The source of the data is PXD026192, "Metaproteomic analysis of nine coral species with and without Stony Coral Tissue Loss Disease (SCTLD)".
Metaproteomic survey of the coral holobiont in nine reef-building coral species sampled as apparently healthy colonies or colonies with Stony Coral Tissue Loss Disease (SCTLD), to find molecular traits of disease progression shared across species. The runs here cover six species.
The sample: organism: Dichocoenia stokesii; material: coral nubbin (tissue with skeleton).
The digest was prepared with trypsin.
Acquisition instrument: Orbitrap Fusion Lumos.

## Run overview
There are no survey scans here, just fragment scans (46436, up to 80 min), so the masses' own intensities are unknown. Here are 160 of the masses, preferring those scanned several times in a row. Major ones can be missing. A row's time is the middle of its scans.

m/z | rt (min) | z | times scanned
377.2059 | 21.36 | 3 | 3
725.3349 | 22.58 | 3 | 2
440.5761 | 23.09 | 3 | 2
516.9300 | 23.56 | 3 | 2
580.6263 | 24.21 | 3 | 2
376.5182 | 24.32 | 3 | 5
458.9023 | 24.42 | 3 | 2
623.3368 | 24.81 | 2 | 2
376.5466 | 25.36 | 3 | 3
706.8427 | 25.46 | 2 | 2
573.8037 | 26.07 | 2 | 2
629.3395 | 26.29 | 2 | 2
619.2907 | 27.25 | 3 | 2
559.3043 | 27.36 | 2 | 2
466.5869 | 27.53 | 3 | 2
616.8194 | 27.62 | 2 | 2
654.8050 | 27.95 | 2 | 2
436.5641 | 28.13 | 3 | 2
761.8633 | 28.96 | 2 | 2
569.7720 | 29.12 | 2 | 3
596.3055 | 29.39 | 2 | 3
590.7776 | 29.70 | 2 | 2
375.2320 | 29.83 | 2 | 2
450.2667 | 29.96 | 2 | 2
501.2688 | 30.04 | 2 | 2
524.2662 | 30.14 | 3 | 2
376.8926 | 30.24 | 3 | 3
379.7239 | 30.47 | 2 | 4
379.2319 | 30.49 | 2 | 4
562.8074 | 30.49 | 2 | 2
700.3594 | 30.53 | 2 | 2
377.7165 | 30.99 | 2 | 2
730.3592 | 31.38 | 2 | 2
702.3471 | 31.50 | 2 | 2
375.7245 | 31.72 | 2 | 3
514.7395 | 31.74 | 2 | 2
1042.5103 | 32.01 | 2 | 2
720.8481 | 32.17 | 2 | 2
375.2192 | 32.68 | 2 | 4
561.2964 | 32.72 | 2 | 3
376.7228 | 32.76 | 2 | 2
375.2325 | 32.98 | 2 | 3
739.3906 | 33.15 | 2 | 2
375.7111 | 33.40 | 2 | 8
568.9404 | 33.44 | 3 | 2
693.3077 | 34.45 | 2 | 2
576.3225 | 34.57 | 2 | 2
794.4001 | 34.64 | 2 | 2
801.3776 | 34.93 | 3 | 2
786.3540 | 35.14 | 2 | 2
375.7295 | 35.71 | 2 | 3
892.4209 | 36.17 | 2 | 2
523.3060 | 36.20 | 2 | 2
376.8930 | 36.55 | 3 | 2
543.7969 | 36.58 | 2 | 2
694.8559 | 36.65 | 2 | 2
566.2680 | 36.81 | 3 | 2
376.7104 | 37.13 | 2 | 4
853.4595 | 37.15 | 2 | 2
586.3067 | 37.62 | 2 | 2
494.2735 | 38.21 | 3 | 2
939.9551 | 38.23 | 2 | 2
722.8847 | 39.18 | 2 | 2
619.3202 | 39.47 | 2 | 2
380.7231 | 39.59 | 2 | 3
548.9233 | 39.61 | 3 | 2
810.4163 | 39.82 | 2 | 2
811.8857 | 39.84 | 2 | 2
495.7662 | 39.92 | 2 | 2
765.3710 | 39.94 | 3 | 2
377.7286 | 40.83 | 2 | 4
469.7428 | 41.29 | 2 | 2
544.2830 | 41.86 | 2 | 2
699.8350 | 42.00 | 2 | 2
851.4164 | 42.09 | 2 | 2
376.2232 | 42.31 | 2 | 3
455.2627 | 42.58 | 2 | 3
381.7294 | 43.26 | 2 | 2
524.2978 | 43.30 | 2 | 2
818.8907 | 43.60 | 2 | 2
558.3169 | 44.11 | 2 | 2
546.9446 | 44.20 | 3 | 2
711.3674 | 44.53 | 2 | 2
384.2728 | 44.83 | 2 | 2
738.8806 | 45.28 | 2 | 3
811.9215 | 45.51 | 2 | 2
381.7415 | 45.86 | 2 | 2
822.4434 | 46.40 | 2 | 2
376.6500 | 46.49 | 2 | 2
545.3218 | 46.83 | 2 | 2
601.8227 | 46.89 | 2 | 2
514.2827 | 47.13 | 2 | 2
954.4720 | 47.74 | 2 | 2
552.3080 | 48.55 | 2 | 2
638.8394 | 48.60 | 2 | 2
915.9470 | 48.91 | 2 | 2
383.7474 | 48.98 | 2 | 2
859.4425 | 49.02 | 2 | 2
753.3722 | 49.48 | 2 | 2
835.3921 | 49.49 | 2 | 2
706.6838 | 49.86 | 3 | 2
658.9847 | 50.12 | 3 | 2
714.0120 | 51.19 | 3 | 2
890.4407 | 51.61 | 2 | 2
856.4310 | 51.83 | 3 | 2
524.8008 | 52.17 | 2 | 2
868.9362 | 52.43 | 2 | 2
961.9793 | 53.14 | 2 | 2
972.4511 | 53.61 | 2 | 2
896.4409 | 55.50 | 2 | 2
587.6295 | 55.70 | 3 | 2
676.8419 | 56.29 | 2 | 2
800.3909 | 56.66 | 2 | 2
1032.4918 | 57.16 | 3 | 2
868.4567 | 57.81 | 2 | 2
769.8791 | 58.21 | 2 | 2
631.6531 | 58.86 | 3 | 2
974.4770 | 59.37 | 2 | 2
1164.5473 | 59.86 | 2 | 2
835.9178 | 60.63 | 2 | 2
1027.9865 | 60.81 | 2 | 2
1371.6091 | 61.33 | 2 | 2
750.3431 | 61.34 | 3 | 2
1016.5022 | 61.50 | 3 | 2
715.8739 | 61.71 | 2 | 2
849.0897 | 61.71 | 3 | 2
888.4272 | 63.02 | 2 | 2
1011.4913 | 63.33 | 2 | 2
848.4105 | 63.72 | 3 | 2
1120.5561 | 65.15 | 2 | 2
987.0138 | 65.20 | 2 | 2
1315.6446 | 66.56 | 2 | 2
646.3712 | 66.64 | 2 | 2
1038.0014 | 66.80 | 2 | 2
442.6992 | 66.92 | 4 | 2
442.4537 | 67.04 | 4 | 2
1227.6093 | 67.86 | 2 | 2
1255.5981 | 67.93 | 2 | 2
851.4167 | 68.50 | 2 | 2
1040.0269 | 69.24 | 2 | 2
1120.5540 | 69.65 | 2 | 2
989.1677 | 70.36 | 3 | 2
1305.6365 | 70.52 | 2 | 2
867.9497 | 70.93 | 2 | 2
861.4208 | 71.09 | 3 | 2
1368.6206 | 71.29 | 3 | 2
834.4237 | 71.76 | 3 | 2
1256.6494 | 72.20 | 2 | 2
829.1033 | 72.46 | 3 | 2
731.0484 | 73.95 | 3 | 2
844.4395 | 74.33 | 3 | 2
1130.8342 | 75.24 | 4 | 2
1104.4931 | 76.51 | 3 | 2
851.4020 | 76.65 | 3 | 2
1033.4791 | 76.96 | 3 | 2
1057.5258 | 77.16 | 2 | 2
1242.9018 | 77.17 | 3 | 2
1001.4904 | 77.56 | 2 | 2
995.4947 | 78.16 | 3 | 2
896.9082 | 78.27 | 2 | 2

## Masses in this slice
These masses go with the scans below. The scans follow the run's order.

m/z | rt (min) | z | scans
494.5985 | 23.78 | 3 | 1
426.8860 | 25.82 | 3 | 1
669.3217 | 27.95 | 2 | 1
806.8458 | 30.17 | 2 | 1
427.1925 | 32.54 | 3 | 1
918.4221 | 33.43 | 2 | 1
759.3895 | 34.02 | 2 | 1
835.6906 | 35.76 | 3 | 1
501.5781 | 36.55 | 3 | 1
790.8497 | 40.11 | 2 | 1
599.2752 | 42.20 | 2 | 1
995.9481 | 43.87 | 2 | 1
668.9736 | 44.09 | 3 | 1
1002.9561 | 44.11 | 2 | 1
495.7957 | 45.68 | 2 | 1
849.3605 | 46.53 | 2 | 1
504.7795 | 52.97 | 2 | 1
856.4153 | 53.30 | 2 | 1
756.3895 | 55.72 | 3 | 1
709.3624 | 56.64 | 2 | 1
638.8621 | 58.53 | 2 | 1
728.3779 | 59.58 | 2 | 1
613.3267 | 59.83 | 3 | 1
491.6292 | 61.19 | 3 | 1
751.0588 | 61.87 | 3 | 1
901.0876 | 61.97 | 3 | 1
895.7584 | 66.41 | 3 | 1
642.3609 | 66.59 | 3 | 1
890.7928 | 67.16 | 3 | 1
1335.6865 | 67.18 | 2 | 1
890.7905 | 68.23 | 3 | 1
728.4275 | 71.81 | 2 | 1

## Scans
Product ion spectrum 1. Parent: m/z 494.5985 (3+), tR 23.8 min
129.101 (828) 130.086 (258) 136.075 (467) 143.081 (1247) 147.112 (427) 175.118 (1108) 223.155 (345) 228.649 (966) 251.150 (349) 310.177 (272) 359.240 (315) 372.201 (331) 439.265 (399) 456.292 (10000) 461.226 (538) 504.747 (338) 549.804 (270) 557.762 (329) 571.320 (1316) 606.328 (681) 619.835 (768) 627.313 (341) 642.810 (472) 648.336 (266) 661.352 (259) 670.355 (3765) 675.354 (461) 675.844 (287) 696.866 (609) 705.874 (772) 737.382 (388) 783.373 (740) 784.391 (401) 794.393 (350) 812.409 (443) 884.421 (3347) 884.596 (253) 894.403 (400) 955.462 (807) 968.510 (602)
Assignment: AATNRPNSVDPALR (prob. 99%)
Labelled peaks:
175.12,y1+
359.24,y3+
456.29,y4+
228.65,y4++
571.32,y5+
968.51,y9+
619.84,y11++
670.36,y12++
705.87,y13++
143.08,b2+
812.41,b8+
439.27,y4-NH3+
661.35,y12-H2O++
696.87,y13-H2O++
794.39,b8-H2O+
504.75,b10-H2O++
372.20,internal TNR

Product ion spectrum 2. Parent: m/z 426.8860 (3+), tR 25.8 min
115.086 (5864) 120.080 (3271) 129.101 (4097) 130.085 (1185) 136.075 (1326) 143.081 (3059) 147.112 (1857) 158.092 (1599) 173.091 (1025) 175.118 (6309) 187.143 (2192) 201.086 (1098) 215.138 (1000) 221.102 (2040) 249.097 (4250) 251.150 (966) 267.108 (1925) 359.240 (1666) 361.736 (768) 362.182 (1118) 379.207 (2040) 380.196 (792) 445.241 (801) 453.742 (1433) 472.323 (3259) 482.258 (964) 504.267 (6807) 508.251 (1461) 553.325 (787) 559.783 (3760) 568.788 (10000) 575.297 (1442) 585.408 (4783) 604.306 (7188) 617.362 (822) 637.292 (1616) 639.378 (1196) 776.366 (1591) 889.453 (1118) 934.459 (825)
Assignment: AAETLREEGFR (prob. 99%)
Labelled peaks:
175.12,y1+
379.21,y3+
508.25,y4+
637.29,y5+
453.74,y7++
504.27,y8++
568.79,y9++
604.31,y10++
143.08,b2+
158.09,y1-NH3+
362.18,y3-NH3+
776.37,y6-NH3+
889.45,y7-NH3+
559.78,y9-H2O++
115.09,a2+
173.09,internal AE-CO
187.14,internal TL-CO
201.09,internal AE
215.14,internal TL
120.08,imm F

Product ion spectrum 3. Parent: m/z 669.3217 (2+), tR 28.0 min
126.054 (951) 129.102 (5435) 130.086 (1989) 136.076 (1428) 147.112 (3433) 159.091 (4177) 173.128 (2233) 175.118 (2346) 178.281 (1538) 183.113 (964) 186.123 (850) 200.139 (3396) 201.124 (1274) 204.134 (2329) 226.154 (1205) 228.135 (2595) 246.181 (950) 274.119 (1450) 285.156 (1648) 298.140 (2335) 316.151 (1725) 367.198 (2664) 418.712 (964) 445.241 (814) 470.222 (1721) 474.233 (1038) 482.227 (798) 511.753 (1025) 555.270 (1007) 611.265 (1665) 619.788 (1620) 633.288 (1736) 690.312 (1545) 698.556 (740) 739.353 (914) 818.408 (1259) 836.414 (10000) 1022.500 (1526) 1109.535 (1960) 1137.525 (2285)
Assignment: VTDWPKEDYGK (prob. 99%)
Labelled peaks:
147.11,y1+
204.13,y2+
367.20,y3+
482.23,y4+
611.27,y5+
739.35,y6+
836.41,y7+
418.71,y7++
1022.50,y8+
511.75,y8++
1137.53,y9+
619.79,y10++
201.12,b2+
316.15,b3+
129.10,y1-H2O+
130.09,y1-NH3+
186.12,y2-H2O+
818.41,y7-H2O+
183.11,b2-H2O+
298.14,b3-H2O+
173.13,a2+
226.15,internal PK
470.22,internal PKED
633.29,internal PKEDY
690.31,internal PKEDYG
136.08,imm Y
159.09,imm W

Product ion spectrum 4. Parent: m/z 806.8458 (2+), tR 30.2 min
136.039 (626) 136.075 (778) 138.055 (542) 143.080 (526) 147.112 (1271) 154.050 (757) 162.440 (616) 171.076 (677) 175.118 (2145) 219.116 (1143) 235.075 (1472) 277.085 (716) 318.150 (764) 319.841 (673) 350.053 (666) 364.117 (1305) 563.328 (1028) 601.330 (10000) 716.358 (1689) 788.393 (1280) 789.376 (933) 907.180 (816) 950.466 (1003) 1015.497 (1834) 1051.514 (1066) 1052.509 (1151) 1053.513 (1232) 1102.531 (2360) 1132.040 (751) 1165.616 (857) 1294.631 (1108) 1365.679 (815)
Assignment: SM(ox)EM(ox)SGEIDPETVR (prob. 99%)
Labelled peaks:
175.12,y1+
601.33,y5+
716.36,y6+
1015.50,y9+
1102.53,y10+
235.08,b2+
364.12,b3+
171.08,b2-CH4SO+
277.09,internal M(ox)E

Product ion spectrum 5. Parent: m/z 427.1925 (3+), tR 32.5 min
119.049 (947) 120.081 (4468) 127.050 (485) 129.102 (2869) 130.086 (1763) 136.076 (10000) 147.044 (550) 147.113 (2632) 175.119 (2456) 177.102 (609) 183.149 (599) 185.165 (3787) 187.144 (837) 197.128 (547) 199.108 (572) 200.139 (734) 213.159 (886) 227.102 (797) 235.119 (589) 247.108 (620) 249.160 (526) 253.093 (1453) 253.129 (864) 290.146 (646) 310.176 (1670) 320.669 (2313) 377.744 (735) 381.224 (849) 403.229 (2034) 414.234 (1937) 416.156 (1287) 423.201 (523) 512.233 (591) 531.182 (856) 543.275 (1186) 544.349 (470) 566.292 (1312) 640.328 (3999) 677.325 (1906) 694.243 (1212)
Assignment: YDHYDYLYK (prob. 99%)
Labelled peaks:
147.11,y1+
310.18,y2+
416.16,b3+
694.24,b5+
129.10,y1-H2O+
130.09,y1-NH3+
531.18,internal DHYD
136.08,imm Y

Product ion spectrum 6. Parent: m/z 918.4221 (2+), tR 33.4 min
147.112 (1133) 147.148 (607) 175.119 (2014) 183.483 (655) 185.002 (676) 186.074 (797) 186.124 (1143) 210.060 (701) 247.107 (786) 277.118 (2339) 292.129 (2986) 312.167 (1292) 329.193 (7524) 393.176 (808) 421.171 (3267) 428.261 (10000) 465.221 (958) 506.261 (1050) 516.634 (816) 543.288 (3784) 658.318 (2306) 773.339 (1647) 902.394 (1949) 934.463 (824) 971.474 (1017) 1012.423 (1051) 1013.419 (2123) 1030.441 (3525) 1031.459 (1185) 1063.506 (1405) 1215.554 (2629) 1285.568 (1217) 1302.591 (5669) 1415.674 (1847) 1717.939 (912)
Assignment: SGFELSGKQEDDDVPGR (prob. 99%)
Labelled peaks:
175.12,y1+
329.19,y3+
428.26,y4+
543.29,y5+
658.32,y6+
773.34,y7+
1030.44,y9+
1215.55,y11+
1302.59,y12+
1415.67,y13+
292.13,b3+
421.17,b4+
934.46,b9+
1063.51,b10+
312.17,y3-NH3+
1012.42,y9-H2O+
1013.42,y9-NH3+
1285.57,y12-NH3+
393.18,a4+
186.12,internal GK
277.12,internal FE

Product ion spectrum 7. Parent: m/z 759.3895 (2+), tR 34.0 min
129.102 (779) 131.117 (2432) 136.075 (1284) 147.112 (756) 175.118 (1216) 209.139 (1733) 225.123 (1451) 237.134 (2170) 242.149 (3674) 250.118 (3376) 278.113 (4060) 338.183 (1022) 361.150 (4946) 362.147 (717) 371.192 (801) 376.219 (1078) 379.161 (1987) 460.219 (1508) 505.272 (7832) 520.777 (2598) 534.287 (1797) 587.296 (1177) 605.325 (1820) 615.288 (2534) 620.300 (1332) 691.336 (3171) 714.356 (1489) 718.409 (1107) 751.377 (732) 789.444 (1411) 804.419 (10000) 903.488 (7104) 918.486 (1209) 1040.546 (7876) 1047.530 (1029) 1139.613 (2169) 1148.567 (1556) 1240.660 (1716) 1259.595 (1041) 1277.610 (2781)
Assignment: NYTVHVLADGVSSR (prob. 99%)
Labelled peaks:
175.12,y1+
505.27,y5+
620.30,y6+
691.34,y7+
804.42,y8+
903.49,y9+
1040.55,y10+
520.78,y10++
1139.61,y11+
1240.66,y12+
278.11,b2+
379.16,b3+
615.29,b5+
714.36,b6+
361.15,b3-H2O+
460.22,b4-H2O+
250.12,a2+
587.30,a5+
209.14,internal VH-CO
237.13,internal VH
338.18,internal TVH
136.08,imm Y

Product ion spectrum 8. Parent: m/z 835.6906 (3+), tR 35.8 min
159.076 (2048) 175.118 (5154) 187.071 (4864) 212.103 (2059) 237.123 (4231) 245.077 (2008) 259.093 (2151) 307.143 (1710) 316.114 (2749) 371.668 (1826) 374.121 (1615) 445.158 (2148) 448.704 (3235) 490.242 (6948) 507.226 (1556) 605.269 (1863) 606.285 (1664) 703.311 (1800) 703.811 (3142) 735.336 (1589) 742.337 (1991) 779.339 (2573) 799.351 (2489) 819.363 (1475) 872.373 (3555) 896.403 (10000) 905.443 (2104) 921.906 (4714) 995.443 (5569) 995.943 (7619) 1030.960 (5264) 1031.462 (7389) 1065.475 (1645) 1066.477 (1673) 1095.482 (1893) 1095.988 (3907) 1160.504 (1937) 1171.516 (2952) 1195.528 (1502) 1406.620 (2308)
Assignment: ADEEAFVADRDDSSTPGHDWER (prob. 99%)
Labelled peaks:
175.12,y1+
490.24,y3+
605.27,y4+
371.67,y5++
799.35,y6+
896.40,y7+
448.70,y7++
1171.52,y10+
779.34,y13++
872.37,y15++
921.91,y16++
995.44,y17++
1030.96,y18++
1095.48,y19++
187.07,b2+
316.11,b3+
445.16,b4+
1066.48,y9-H2O+
159.08,a2+
245.08,internal DE
259.09,internal EE
374.12,internal DEE
995.94,y17++ M+1
1031.46,y18++ M+1
1095.99,y19++ M+1

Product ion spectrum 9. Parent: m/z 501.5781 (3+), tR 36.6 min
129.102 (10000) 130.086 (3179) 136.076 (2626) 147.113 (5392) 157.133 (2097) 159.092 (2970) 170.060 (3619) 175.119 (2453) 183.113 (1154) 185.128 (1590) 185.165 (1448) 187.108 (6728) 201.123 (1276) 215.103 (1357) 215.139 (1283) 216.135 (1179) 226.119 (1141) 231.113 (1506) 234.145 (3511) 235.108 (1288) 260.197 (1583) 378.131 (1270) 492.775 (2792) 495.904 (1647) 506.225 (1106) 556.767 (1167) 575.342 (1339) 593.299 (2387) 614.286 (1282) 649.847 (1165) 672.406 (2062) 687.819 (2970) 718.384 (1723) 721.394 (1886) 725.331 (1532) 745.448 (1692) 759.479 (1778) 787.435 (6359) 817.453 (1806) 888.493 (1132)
Assignment: KFDDFEKDMISK (prob. 99%)
Labelled peaks:
147.11,y1+
234.15,y2+
593.30,y5+
721.39,y6+
556.77,y9++
614.29,y10++
687.82,y11++
506.23,b4+
129.10,y1-H2O+
130.09,y1-NH3+
216.14,y2-H2O+
495.90,parent-NH3+++
378.13,internal FDD

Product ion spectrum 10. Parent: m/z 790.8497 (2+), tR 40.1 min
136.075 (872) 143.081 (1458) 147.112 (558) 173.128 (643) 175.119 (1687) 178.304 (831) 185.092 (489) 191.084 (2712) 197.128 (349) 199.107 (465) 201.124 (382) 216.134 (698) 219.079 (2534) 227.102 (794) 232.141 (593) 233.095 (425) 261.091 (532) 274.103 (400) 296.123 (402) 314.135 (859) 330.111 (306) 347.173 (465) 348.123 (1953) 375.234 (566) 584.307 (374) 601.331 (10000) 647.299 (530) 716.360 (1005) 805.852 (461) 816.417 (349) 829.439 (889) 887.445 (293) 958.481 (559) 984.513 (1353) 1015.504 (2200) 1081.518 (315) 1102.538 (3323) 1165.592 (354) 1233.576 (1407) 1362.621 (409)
Compared with scan 4, this peptide measures about 31.99 Da lighter. The peaks in common include scan 4's y1+, y5+, y6+, y9+ and y10+.
Assignment: SMEMSGEIDPETVR (prob. 99%)
Labelled peaks:
175.12,y1+
375.23,y3+
601.33,y5+
716.36,y6+
829.44,y7+
958.48,y8+
1015.50,y9+
1102.54,y10+
1233.58,y11+
1362.62,y12+
219.08,b2+
348.12,b3+
584.31,y5-NH3+
330.11,b3-H2O+
191.08,a2+
173.13,internal TV-CO
199.11,internal PE-CO
201.12,internal TV
227.10,internal PE
233.10,internal ME-CO
261.09,internal ME
274.10,internal SGE

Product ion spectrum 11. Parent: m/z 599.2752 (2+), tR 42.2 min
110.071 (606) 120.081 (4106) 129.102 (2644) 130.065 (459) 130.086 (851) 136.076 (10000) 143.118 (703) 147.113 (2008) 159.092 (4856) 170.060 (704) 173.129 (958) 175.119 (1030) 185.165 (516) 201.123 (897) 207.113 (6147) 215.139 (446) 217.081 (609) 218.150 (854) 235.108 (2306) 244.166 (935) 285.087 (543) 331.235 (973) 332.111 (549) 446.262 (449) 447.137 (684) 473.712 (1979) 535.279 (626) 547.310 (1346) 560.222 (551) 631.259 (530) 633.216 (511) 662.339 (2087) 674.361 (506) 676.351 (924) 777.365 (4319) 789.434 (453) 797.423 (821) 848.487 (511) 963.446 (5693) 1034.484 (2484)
Assignment: YAWDDTDLAK (prob. 99%)
Labelled peaks:
147.11,y1+
218.15,y2+
331.24,y3+
446.26,y4+
547.31,y5+
662.34,y6+
777.37,y7+
963.45,y8+
1034.48,y9+
235.11,b2+
129.10,y1-H2O+
130.09,y1-NH3+
201.12,y2-NH3+
473.71,y8-NH3++
207.11,a2+
217.08,internal DT
332.11,internal DDT
447.14,internal DDTD
136.08,imm Y
159.09,imm W

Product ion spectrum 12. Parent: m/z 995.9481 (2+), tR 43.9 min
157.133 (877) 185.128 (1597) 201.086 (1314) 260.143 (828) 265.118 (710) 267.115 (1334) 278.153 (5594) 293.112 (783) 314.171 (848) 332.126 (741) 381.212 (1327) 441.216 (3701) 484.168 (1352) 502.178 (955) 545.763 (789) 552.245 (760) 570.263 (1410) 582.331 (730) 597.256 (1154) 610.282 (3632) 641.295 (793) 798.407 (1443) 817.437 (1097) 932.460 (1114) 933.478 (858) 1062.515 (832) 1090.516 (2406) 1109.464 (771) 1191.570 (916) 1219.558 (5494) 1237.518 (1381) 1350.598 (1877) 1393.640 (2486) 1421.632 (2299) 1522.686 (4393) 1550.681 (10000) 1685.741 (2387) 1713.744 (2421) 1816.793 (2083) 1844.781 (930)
Assignment: LAEQAERYEEMAEYMK (prob. 99%)
Labelled peaks:
278.15,y2+
441.22,y3+
570.26,y4+
641.30,y5+
185.13,b2+
314.17,b3+
798.41,b7+
1090.52,b9+
545.76,b9++
1219.56,b10+
610.28,b10++
1350.60,b11+
1421.63,b12+
1550.68,b13+
1713.74,b14+
1844.78,b15+
260.14,y2-H2O+
552.25,y4-H2O+
157.13,a2+
1062.52,a9+
1191.57,a10+
1393.64,a12+
1522.69,a13+
1685.74,a14+
1816.79,a15+
201.09,internal AE
265.12,internal YE-CO
293.11,internal YE
332.13,internal EMA

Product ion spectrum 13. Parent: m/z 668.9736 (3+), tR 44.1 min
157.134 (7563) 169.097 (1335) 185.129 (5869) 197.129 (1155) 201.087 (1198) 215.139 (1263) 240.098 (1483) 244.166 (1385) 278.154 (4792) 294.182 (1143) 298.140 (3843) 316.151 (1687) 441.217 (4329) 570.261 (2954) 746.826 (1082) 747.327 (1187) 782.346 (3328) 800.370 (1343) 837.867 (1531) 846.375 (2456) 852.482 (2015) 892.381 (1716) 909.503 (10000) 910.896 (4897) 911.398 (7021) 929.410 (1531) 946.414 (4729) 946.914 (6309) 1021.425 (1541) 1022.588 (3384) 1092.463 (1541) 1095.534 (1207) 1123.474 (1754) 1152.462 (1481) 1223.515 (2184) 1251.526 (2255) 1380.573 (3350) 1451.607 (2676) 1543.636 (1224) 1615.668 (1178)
Assignment: LAEQAER(me)YEEMAEYMK (prob. 25%) or LAEQAERYE(me)EMAEYMK (prob. 20%) or LAEQAERYEE(me)MAEYMK (prob. 20%) or LAEQAE(me)RYEEMAEYMK (prob. 20%)
Localization is not certain.
Labelled peaks (top candidate):
278.15,y2+
441.22,y3+
570.26,y4+
746.83,y11++
782.35,y12++
846.38,y13++
910.90,y14++
946.41,y15++
185.13,b2+
837.87,y13-NH3++
157.13,a2+
747.33,y11++ M+1
911.40,y14++ M+1
946.91,y15++ M+1

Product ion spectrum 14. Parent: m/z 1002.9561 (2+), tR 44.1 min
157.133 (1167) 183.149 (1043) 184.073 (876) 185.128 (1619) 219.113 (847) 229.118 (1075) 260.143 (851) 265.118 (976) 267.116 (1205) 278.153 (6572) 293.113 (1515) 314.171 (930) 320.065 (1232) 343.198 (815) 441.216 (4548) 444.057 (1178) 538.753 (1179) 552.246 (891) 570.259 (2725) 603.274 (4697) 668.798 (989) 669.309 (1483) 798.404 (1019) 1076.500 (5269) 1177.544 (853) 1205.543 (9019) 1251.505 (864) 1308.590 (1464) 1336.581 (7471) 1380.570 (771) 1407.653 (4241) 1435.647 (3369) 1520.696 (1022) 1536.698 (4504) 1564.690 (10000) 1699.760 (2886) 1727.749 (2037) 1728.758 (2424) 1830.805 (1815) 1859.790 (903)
Assignment: LAEQAERYE(me)EMAEYMK (prob. 15%) or LAEQAERYEE(me)MAEYMK (prob. 15%)
Localization is not certain.
Labelled peaks (top candidate):
278.15,y2+
441.22,y3+
570.26,y4+
185.13,b2+
314.17,b3+
798.40,b7+
1435.65,b12+
1564.69,b13+
1727.75,b14+
260.14,y2-H2O+
552.25,y4-H2O+
157.13,a2+
1407.65,a12+
1536.70,a13+
1699.76,a14+
1728.76,b14+ M+1

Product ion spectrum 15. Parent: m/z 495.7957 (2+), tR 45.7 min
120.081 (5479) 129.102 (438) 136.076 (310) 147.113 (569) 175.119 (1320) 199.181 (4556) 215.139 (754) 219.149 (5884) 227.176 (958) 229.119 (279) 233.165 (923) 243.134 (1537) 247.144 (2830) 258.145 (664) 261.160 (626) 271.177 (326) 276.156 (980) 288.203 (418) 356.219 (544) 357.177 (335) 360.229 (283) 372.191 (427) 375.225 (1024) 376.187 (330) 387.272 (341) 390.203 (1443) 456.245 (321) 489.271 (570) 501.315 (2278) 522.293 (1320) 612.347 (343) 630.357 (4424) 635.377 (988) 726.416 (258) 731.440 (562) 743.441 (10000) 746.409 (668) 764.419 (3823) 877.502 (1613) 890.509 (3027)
Assignment: IIEIFVEK (prob. 99%)
Labelled peaks:
147.11,y1+
276.16,y2+
375.23,y3+
522.29,y4+
635.38,y5+
764.42,y6+
877.50,y7+
227.18,b2+
356.22,b3+
129.10,y1-H2O+
258.15,y2-H2O+
746.41,y6-H2O+
199.18,a2+
372.19,internal EIF-H2O
376.19,internal FVE
390.20,internal EIF
120.08,imm F
Likely interfering peptide: VFLENVIR [z=2] - y1+ 175.12, b2+ 247.14, y2+ 288.20, b3+ 360.23, y3+ 387.27, b4+ 489.27, y4+ 501.32, y5+ 630.36, y6+ 743.44, y7+ 890.51

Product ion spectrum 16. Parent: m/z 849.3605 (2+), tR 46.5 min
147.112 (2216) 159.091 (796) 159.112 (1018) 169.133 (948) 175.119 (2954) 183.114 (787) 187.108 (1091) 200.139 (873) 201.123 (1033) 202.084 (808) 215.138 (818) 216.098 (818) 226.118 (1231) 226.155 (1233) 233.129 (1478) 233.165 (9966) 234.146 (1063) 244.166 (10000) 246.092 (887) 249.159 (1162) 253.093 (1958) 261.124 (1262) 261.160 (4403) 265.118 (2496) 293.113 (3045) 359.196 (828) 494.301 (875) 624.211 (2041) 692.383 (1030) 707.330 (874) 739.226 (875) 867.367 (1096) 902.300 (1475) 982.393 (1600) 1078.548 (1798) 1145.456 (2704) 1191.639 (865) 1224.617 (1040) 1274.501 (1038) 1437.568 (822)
Assignment: FIYEYDC(cam)SNFDPK (prob. 99%)
Labelled peaks:
147.11,y1+
244.17,y2+
359.20,y3+
707.33,y6+
867.37,y7+
982.39,y8+
1145.46,y9+
1274.50,y10+
1437.57,y11+
261.16,b2+
226.16,y2-H2O+
233.17,a2+
202.08,internal SN
265.12,internal YE-CO
293.11,internal YE

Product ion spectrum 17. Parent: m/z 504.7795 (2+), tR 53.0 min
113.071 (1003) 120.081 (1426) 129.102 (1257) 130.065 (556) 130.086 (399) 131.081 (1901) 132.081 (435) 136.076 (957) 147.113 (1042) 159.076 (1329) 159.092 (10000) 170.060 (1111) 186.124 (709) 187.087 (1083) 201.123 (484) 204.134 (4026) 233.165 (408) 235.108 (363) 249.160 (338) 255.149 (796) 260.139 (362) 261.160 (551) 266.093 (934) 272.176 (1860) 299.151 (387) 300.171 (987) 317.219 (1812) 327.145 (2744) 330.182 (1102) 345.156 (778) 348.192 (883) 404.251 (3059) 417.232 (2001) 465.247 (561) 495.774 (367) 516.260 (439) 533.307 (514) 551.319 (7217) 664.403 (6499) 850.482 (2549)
Assignment: GTWLFSIGK (prob. 99%)
Labelled peaks:
147.11,y1+
204.13,y2+
317.22,y3+
404.25,y4+
551.32,y5+
664.40,y6+
850.48,y7+
159.08,b2+
345.16,b3+
129.10,y1-H2O+
130.09,y1-NH3+
186.12,y2-H2O+
533.31,y5-H2O+
417.23,y7-NH3++
327.15,b3-H2O+
131.08,a2+
495.77,parent-H2O++
201.12,internal SI
233.17,internal LF-CO
235.11,internal FS
261.16,internal LF
272.18,internal WL-CO
300.17,internal WL
330.18,internal LFS-H2O
348.19,internal LFS
120.08,imm F
159.09,imm W

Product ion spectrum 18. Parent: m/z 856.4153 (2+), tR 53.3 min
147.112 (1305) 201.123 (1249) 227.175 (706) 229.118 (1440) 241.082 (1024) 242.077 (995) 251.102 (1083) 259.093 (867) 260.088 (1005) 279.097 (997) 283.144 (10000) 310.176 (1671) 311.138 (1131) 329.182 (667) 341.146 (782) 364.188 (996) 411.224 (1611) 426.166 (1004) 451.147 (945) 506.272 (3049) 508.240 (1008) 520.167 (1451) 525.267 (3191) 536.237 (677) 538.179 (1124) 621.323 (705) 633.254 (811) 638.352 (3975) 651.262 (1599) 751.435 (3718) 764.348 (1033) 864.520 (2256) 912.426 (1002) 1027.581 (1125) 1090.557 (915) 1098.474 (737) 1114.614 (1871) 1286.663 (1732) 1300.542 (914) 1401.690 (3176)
Assignment: FYN(deam)GDSYIILNTYK (prob. 99%)
Labelled peaks:
147.11,y1+
310.18,y2+
411.22,y3+
525.27,y4+
638.35,y5+
751.44,y6+
864.52,y7+
1027.58,y8+
1114.61,y9+
1286.66,y11+
1401.69,y12+
311.14,b2+
426.17,b3+
508.24,y4-NH3+
621.32,y5-NH3+
283.14,a2+
227.18,internal II
242.08,internal GDS-H2O
251.10,internal SY
260.09,internal GDS
279.10,internal YN(deam)
329.18,internal LNT
364.19,internal SYI
451.15,internal YN(deam)GD

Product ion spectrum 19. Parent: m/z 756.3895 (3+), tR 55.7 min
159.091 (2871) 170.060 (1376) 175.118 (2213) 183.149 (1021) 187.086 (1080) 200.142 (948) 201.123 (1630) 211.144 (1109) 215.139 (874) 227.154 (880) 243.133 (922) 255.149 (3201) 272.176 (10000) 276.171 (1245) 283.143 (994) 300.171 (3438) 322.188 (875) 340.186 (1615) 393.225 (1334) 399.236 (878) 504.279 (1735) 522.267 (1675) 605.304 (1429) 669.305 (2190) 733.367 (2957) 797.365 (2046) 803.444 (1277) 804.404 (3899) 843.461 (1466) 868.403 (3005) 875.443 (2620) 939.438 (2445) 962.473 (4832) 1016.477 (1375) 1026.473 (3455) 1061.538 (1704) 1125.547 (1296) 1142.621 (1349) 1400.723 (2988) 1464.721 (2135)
Assignment: unknown

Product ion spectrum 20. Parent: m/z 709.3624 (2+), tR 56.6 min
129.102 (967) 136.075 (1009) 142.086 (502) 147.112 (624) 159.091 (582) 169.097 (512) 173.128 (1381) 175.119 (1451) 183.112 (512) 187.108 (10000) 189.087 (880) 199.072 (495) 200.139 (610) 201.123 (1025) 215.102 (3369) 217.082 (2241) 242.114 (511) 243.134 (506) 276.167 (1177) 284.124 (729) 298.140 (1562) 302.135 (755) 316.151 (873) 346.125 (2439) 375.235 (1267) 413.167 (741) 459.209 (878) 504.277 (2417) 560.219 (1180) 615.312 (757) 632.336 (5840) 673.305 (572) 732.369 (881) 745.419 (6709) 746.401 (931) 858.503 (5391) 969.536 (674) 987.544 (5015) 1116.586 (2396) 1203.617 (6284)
Assignment: DVSEELIQEVTR (prob. 99%)
Labelled peaks:
175.12,y1+
276.17,y2+
375.24,y3+
504.28,y4+
632.34,y5+
745.42,y6+
858.50,y7+
987.54,y8+
1116.59,y9+
1203.62,y10+
215.10,b2+
302.14,b3+
560.22,b5+
673.31,b6+
615.31,y5-NH3+
969.54,y8-H2O+
284.12,b3-H2O+
413.17,b4-H2O+
187.11,a2+
173.13,internal VT-CO
183.11,internal VT-H2O
189.09,internal SE-CO
199.07,internal SE-H2O
201.12,internal VT
217.08,internal SE
243.13,internal EL
298.14,internal VSE-H2O
316.15,internal VSE
346.13,internal SEE
459.21,internal SEEL

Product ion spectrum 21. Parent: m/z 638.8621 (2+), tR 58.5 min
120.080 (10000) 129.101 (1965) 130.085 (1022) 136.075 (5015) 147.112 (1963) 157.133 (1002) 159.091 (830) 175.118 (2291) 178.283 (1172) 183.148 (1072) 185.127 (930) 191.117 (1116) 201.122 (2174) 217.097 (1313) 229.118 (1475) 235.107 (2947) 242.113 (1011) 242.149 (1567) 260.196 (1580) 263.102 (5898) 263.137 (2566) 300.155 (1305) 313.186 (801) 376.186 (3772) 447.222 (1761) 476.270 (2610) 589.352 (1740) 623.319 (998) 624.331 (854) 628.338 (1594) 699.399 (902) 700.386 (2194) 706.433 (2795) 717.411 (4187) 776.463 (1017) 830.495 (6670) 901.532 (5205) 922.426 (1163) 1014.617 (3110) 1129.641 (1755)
Assignment: FDLAIQLSELK (prob. 99%)
Labelled peaks:
147.11,y1+
260.20,y2+
476.27,y4+
589.35,y5+
717.41,y6+
830.50,y7+
901.53,y8+
1014.62,y9+
1129.64,y10+
263.10,b2+
376.19,b3+
447.22,b4+
129.10,y1-H2O+
130.09,y1-NH3+
699.40,y6-H2O+
700.39,y6-NH3+
235.11,a2+
157.13,internal LA-CO
185.13,internal LA
201.12,internal LS
229.12,internal DL
242.15,internal IQ
300.16,internal DLA
313.19,internal AIQ
120.08,imm F

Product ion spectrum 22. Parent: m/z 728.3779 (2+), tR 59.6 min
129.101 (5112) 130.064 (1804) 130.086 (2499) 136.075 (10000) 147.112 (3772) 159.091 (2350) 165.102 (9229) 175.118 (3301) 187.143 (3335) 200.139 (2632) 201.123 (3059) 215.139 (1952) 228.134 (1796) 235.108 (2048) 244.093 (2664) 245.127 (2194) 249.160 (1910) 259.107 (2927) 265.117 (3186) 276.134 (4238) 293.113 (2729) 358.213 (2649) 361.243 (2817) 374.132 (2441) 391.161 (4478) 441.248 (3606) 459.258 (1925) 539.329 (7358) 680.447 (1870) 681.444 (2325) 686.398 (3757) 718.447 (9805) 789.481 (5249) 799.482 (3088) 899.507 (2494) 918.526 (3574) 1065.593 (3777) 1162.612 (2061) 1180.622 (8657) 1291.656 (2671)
Assignment: FQDFEAPFLTIK (prob. 99%)
Labelled peaks:
147.11,y1+
361.24,y3+
718.45,y6+
789.48,y7+
918.53,y8+
1065.59,y9+
1180.62,y10+
276.13,b2+
391.16,b3+
129.10,y1-H2O+
130.09,y1-NH3+
1162.61,y10-H2O+
259.11,b2-NH3+
374.13,b3-NH3+
187.14,internal LT-CO
215.14,internal LT
244.09,internal QD
245.13,internal PF
358.21,internal PFL
459.26,internal PFLT

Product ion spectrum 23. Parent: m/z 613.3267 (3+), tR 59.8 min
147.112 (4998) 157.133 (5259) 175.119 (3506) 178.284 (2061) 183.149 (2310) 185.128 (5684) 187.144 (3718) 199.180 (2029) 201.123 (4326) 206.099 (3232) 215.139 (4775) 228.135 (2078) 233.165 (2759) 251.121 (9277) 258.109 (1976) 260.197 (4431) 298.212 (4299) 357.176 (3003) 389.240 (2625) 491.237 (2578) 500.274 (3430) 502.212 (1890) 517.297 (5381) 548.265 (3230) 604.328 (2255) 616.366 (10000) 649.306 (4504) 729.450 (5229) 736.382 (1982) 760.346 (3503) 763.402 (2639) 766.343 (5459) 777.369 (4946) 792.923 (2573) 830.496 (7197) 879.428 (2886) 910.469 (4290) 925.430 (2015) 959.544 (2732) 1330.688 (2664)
Assignment: MFTKEEIETLVQEIK (prob. 99%)
Labelled peaks:
147.11,y1+
260.20,y2+
389.24,y3+
517.30,y4+
616.37,y5+
729.45,y6+
830.50,y7+
959.54,y8+
766.34,b6+
879.43,b7+
500.27,y4-NH3+
491.24,b4-NH3+
251.12,a2+
187.14,internal TL-CO
215.14,internal TL
228.14,internal VQ
258.11,internal QE
357.18,internal VQE

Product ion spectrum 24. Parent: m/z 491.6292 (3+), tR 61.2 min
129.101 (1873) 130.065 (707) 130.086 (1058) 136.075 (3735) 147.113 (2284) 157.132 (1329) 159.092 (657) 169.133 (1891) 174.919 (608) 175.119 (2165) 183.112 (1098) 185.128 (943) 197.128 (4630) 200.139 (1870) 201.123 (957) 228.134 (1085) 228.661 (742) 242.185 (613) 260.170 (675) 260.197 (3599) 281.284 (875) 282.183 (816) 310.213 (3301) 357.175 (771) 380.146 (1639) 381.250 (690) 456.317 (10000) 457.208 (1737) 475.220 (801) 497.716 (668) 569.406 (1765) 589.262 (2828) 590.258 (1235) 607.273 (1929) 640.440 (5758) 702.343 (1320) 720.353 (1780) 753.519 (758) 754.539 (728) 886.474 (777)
Assignment: QVYTDLLAIPVIK (prob. 99%)
Labelled peaks:
147.11,y1+
260.20,y2+
456.32,y4+
228.66,y4++
569.41,y5+
640.44,y6+
753.52,y7+
228.13,b2+
607.27,b5+
720.35,b6+
129.10,y1-H2O+
130.09,y1-NH3+
242.19,y2-H2O+
475.22,b4-NH3+
589.26,b5-H2O+
702.34,b6-H2O+
886.47,b8-H2O+
200.14,a2+
157.13,internal LA-CO
169.13,internal PV-CO
185.13,internal LA
197.13,internal PV
282.18,internal AIP
310.21,internal IPV
380.15,internal YTD
381.25,internal AIPV
136.08,imm Y

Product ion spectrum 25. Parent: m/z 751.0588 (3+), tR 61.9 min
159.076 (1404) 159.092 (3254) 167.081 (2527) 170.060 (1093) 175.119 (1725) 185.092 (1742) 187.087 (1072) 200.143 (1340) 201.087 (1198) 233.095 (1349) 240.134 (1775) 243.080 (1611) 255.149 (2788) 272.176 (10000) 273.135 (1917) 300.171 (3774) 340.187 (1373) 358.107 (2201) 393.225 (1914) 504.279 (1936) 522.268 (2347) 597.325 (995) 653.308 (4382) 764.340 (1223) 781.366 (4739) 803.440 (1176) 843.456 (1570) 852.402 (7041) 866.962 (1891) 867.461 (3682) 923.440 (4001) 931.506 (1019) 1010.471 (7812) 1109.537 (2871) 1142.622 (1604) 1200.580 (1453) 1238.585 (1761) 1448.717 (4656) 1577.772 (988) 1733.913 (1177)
Assignment: WVVFK(me)EPLEVSAAQMEAFR (prob. 15%) or WVVFKE(me)PLEVSAAQMEAFR (prob. 15%)
Localization is not certain.
Labelled peaks (top candidate):
175.12,y1+
393.23,y3+
522.27,y4+
653.31,y5+
781.37,y6+
852.40,y7+
923.44,y8+
1010.47,y9+
1109.54,y10+
1238.59,y11+
1448.72,y13+
1577.77,y14+
803.44,b6+
1142.62,b9+
764.34,y6-NH3+
159.08,internal SA
201.09,internal EA
340.19,internal EPL
597.33,internal PLEVSA
159.09,imm W

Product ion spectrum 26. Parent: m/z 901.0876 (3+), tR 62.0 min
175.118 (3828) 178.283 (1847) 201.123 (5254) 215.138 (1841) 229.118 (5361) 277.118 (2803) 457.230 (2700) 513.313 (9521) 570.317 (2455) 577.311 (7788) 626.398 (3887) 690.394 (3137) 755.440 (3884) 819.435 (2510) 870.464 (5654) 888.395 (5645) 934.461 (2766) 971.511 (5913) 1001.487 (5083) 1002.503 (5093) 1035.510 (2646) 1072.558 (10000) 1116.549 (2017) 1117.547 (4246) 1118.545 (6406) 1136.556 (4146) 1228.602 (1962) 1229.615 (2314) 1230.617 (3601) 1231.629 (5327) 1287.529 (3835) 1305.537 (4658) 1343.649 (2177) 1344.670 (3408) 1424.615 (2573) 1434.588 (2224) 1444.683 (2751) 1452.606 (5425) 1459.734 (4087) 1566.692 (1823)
Assignment: EAFELFDHDGSGFITTDEIGVVM(ox)R (prob. 90%)
Labelled peaks:
175.12,y1+
577.31,y5+
690.39,y6+
819.44,y7+
934.46,y8+
1035.51,y9+
1136.56,y10+
1305.54,b12+
1452.61,b13+
513.31,y5-CH4SO+
626.40,y6-CH4SO+
755.44,y7-CH4SO+
870.46,y8-CH4SO+
971.51,y9-CH4SO+
1072.56,y10-CH4SO+
1118.55,y10-H2O+
1231.63,y11-H2O+
1287.53,b12-H2O+
1434.59,b13-H2O+
1424.62,a13+

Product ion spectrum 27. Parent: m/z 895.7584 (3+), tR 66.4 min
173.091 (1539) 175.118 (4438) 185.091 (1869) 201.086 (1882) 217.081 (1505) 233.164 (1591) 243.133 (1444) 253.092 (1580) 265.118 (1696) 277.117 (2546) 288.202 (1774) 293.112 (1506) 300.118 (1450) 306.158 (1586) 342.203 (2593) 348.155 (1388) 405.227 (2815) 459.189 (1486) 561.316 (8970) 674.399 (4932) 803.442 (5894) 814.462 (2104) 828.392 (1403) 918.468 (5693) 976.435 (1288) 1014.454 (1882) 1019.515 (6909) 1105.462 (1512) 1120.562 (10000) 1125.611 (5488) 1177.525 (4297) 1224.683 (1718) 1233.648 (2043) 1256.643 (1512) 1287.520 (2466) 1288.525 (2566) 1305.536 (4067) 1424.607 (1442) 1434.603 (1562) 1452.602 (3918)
Relative to scan 26, the neutral mass is about 15.99 Da lighter. Shared peaks include that scan's b12+, b13+ and y1+. Shifted by that mass: scan 26's y5+ to 561.32, y6+ to 674.40, y7+ to 803.44, y8+ to 918.47, y9+ to 1019.52.
Assignment: EAFELFDHDGSGFITTDEIGVVMR (prob. 99%)
Labelled peaks:
175.12,y1+
306.16,y2+
405.23,y3+
561.32,y5+
674.40,y6+
803.44,y7+
918.47,y8+
1019.52,y9+
1120.56,y10+
1233.65,y11+
201.09,b2+
348.16,b3+
1305.54,b12+
1452.60,b13+
459.19,b4-H2O+
1287.52,b12-H2O+
1434.60,b13-H2O+
173.09,a2+
1424.61,a13+
217.08,internal TD
243.13,internal EL
253.09,internal DH
277.12,internal FE
1288.53,b12-H2O+ M+1

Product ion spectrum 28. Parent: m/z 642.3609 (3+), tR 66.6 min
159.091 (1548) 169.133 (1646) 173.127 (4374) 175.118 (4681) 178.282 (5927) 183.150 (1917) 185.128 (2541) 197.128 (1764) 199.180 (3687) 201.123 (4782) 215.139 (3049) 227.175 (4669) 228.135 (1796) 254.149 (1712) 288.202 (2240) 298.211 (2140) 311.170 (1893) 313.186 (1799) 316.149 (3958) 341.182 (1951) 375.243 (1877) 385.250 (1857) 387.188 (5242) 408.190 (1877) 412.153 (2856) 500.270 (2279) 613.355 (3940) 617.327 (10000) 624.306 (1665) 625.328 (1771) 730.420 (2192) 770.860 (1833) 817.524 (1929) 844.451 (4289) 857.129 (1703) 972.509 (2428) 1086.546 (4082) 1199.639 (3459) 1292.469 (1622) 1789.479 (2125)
Assignment: SDIAILLINQNIAEEIR (prob. 99%)
Labelled peaks:
175.12,y1+
288.20,y2+
617.33,y5+
844.45,y7+
972.51,y8+
1086.55,y9+
1199.64,y10+
316.15,b3+
387.19,b4+
500.27,b5+
613.36,b6+
185.13,internal IA
199.18,internal IL-CO
227.18,internal IL
228.14,internal IN
298.21,internal IAI

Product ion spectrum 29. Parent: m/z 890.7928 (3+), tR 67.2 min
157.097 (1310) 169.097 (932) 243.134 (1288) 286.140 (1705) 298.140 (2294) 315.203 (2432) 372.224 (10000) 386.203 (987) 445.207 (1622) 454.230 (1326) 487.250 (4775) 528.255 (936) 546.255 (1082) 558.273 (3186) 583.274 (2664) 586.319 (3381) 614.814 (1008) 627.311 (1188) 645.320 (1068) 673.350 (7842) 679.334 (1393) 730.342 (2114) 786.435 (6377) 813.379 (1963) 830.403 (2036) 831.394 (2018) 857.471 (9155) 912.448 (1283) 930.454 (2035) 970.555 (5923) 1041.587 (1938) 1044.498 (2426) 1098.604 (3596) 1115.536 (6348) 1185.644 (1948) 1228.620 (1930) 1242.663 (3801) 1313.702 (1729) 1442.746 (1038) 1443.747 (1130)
Assignment: VGEPAEFTVNALEAGSGALALSVDGPAK (prob. 99%)
Labelled peaks:
315.20,y3+
372.22,y4+
487.25,y5+
586.32,y6+
673.35,y7+
786.44,y8+
857.47,y9+
970.56,y10+
1041.59,y11+
1098.60,y12+
1185.64,y13+
1242.66,y14+
1313.70,y15+
1442.75,y16+
157.10,b2+
286.14,b3+
454.23,b5+
583.27,b6+
730.34,b7+
831.39,b8+
930.45,b9+
1044.50,b10+
1115.54,b11+
1228.62,b12+
813.38,b8-H2O+
912.45,b9-H2O+
169.10,internal PA
243.13,internal LE
298.14,internal EPA
386.20,internal TVNA
445.21,internal PAEF
546.26,internal PAEFT
645.32,internal PAEFTV
1443.75,y16+ M+1

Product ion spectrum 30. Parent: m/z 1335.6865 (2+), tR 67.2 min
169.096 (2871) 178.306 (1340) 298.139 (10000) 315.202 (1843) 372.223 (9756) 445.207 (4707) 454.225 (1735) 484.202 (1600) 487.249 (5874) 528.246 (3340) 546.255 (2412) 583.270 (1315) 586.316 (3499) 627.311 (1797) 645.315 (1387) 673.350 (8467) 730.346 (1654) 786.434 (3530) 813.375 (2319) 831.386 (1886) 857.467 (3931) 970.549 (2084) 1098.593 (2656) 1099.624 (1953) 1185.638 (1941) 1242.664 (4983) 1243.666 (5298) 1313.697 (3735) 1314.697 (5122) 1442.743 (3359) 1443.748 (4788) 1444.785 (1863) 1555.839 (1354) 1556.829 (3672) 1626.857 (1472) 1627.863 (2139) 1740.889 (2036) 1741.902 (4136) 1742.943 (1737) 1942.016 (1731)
The same neutral mass as scan 29, in a different charge state and at about the same time. The peaks in common include that scan's y8+, y9+, y10+, y12+, y13+, y14+, y15+ and y16+.
Assignment: VGEPAEFTVNALEAGSGALALSVDGPAK (prob. 99%)
Labelled peaks:
315.20,y3+
372.22,y4+
487.25,y5+
586.32,y6+
673.35,y7+
786.43,y8+
857.47,y9+
970.55,y10+
1098.59,y12+
1185.64,y13+
1242.66,y14+
1313.70,y15+
1442.74,y16+
1555.84,y17+
1626.86,y18+
1740.89,y19+
454.23,b5+
583.27,b6+
730.35,b7+
831.39,b8+
813.38,b8-H2O+
169.10,internal PA
298.14,internal EPA
445.21,internal PAEF
546.26,internal PAEFT
1243.67,y14+ M+1
1314.70,y15+ M+1
1443.75,y16+ M+1
1627.86,y18+ M+1
1741.90,y19+ M+1

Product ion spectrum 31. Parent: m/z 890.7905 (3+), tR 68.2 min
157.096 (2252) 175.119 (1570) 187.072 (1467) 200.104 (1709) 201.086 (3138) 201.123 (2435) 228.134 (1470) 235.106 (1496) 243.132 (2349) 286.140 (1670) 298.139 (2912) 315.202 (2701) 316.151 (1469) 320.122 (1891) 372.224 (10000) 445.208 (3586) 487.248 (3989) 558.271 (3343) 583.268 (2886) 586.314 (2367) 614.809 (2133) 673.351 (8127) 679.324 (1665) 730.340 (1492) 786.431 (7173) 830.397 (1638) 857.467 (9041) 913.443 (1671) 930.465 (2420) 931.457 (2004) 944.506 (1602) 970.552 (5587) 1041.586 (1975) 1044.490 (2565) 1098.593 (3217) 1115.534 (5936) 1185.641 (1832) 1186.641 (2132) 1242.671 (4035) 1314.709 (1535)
The same precursor as scan 29. Recurring here: that scan's y7+, y8+, y9+, y10+, y11+, y12+, y13+ and y14+.
Assignment: VGEPAEFTVNALEAGSGALALSVDGPAK (prob. 99%)
Labelled peaks:
315.20,y3+
372.22,y4+
487.25,y5+
586.31,y6+
673.35,y7+
786.43,y8+
857.47,y9+
970.55,y10+
1041.59,y11+
1098.59,y12+
1185.64,y13+
1242.67,y14+
157.10,b2+
286.14,b3+
583.27,b6+
730.34,b7+
930.47,b9+
1044.49,b10+
1115.53,b11+
201.12,y2-NH3+
187.07,internal GE
201.09,internal AE
243.13,internal LE
298.14,internal EPA
445.21,internal PAEF
1186.64,y13+ M+1

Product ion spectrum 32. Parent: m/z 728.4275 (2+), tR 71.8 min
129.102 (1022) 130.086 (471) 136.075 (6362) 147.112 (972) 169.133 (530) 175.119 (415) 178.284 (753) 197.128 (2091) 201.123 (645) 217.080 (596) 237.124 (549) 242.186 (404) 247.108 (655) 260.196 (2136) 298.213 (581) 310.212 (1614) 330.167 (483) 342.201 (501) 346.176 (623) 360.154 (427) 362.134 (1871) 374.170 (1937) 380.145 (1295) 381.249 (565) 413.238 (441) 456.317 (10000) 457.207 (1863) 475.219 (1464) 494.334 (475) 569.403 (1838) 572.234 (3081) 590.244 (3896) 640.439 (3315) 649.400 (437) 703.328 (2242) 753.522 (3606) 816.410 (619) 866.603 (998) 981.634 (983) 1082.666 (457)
Relative to scan 24, the neutral mass is about 17.03 Da lighter. Shared peaks include scan 24's y1+, y2+, y4+, y5+, y6+ and y7+. Shifted by that mass: that scan's b5+ to 590.24, b6+ to 703.33.
Assignment: (pyro)-QVYTDLLAIPVIK (prob. 99%)
Labelled peaks:
147.11,y1+
260.20,y2+
456.32,y4+
569.40,y5+
640.44,y6+
753.52,y7+
866.60,y8+
981.63,y9+
374.17,b3+
475.22,b4+
590.24,b5+
703.33,b6+
816.41,b7+
129.10,y1-H2O+
130.09,y1-NH3+
242.19,y2-H2O+
457.21,b4-H2O+
572.23,b5-H2O+
346.18,a3+
169.13,internal PV-CO
197.13,internal PV
217.08,internal TD
298.21,internal LLA
310.21,internal IPV
330.17,internal TDL
342.20,internal DLL
362.13,internal YTD-H2O
380.15,internal YTD
381.25,internal AIPV
413.24,internal DLLA
136.08,imm Y

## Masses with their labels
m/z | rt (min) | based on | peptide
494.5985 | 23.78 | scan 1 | AATNRPNSVDPALR
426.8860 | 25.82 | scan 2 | AAETLREEGFR
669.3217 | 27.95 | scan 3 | VTDWPKEDYGK
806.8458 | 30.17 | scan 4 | SM(ox)EM(ox)SGEIDPETVR
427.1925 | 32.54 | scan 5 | YDHYDYLYK
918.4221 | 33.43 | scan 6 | SGFELSGKQEDDDVPGR
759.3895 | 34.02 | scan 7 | NYTVHVLADGVSSR
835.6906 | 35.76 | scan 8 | ADEEAFVADRDDSSTPGHDWER
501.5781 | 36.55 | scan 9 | KFDDFEKDMISK
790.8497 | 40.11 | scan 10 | SMEMSGEIDPETVR
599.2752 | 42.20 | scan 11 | YAWDDTDLAK
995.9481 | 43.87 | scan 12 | LAEQAERYEEMAEYMK
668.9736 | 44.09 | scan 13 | LAEQAER(me)YEEMAEYMK (site uncertain)
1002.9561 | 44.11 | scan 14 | LAEQAERYE(me)EMAEYMK (only a guess)
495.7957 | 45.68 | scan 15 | IIEIFVEK
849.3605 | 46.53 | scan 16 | FIYEYDC(cam)SNFDPK
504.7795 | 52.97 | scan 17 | GTWLFSIGK
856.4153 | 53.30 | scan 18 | FYN(deam)GDSYIILNTYK
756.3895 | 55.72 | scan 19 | unknown
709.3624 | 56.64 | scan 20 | DVSEELIQEVTR
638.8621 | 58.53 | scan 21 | FDLAIQLSELK
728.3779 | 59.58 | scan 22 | FQDFEAPFLTIK
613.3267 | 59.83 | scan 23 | MFTKEEIETLVQEIK
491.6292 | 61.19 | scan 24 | QVYTDLLAIPVIK
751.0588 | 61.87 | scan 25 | WVVFK(me)EPLEVSAAQMEAFR (only a guess)
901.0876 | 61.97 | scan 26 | EAFELFDHDGSGFITTDEIGVVM(ox)R
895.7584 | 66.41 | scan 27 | EAFELFDHDGSGFITTDEIGVVMR
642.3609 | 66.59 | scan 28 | SDIAILLINQNIAEEIR
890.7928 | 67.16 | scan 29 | VGEPAEFTVNALEAGSGALALSVDGPAK
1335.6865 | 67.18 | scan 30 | VGEPAEFTVNALEAGSGALALSVDGPAK
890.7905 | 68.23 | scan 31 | VGEPAEFTVNALEAGSGALALSVDGPAK
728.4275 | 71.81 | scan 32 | (pyro)-QVYTDLLAIPVIK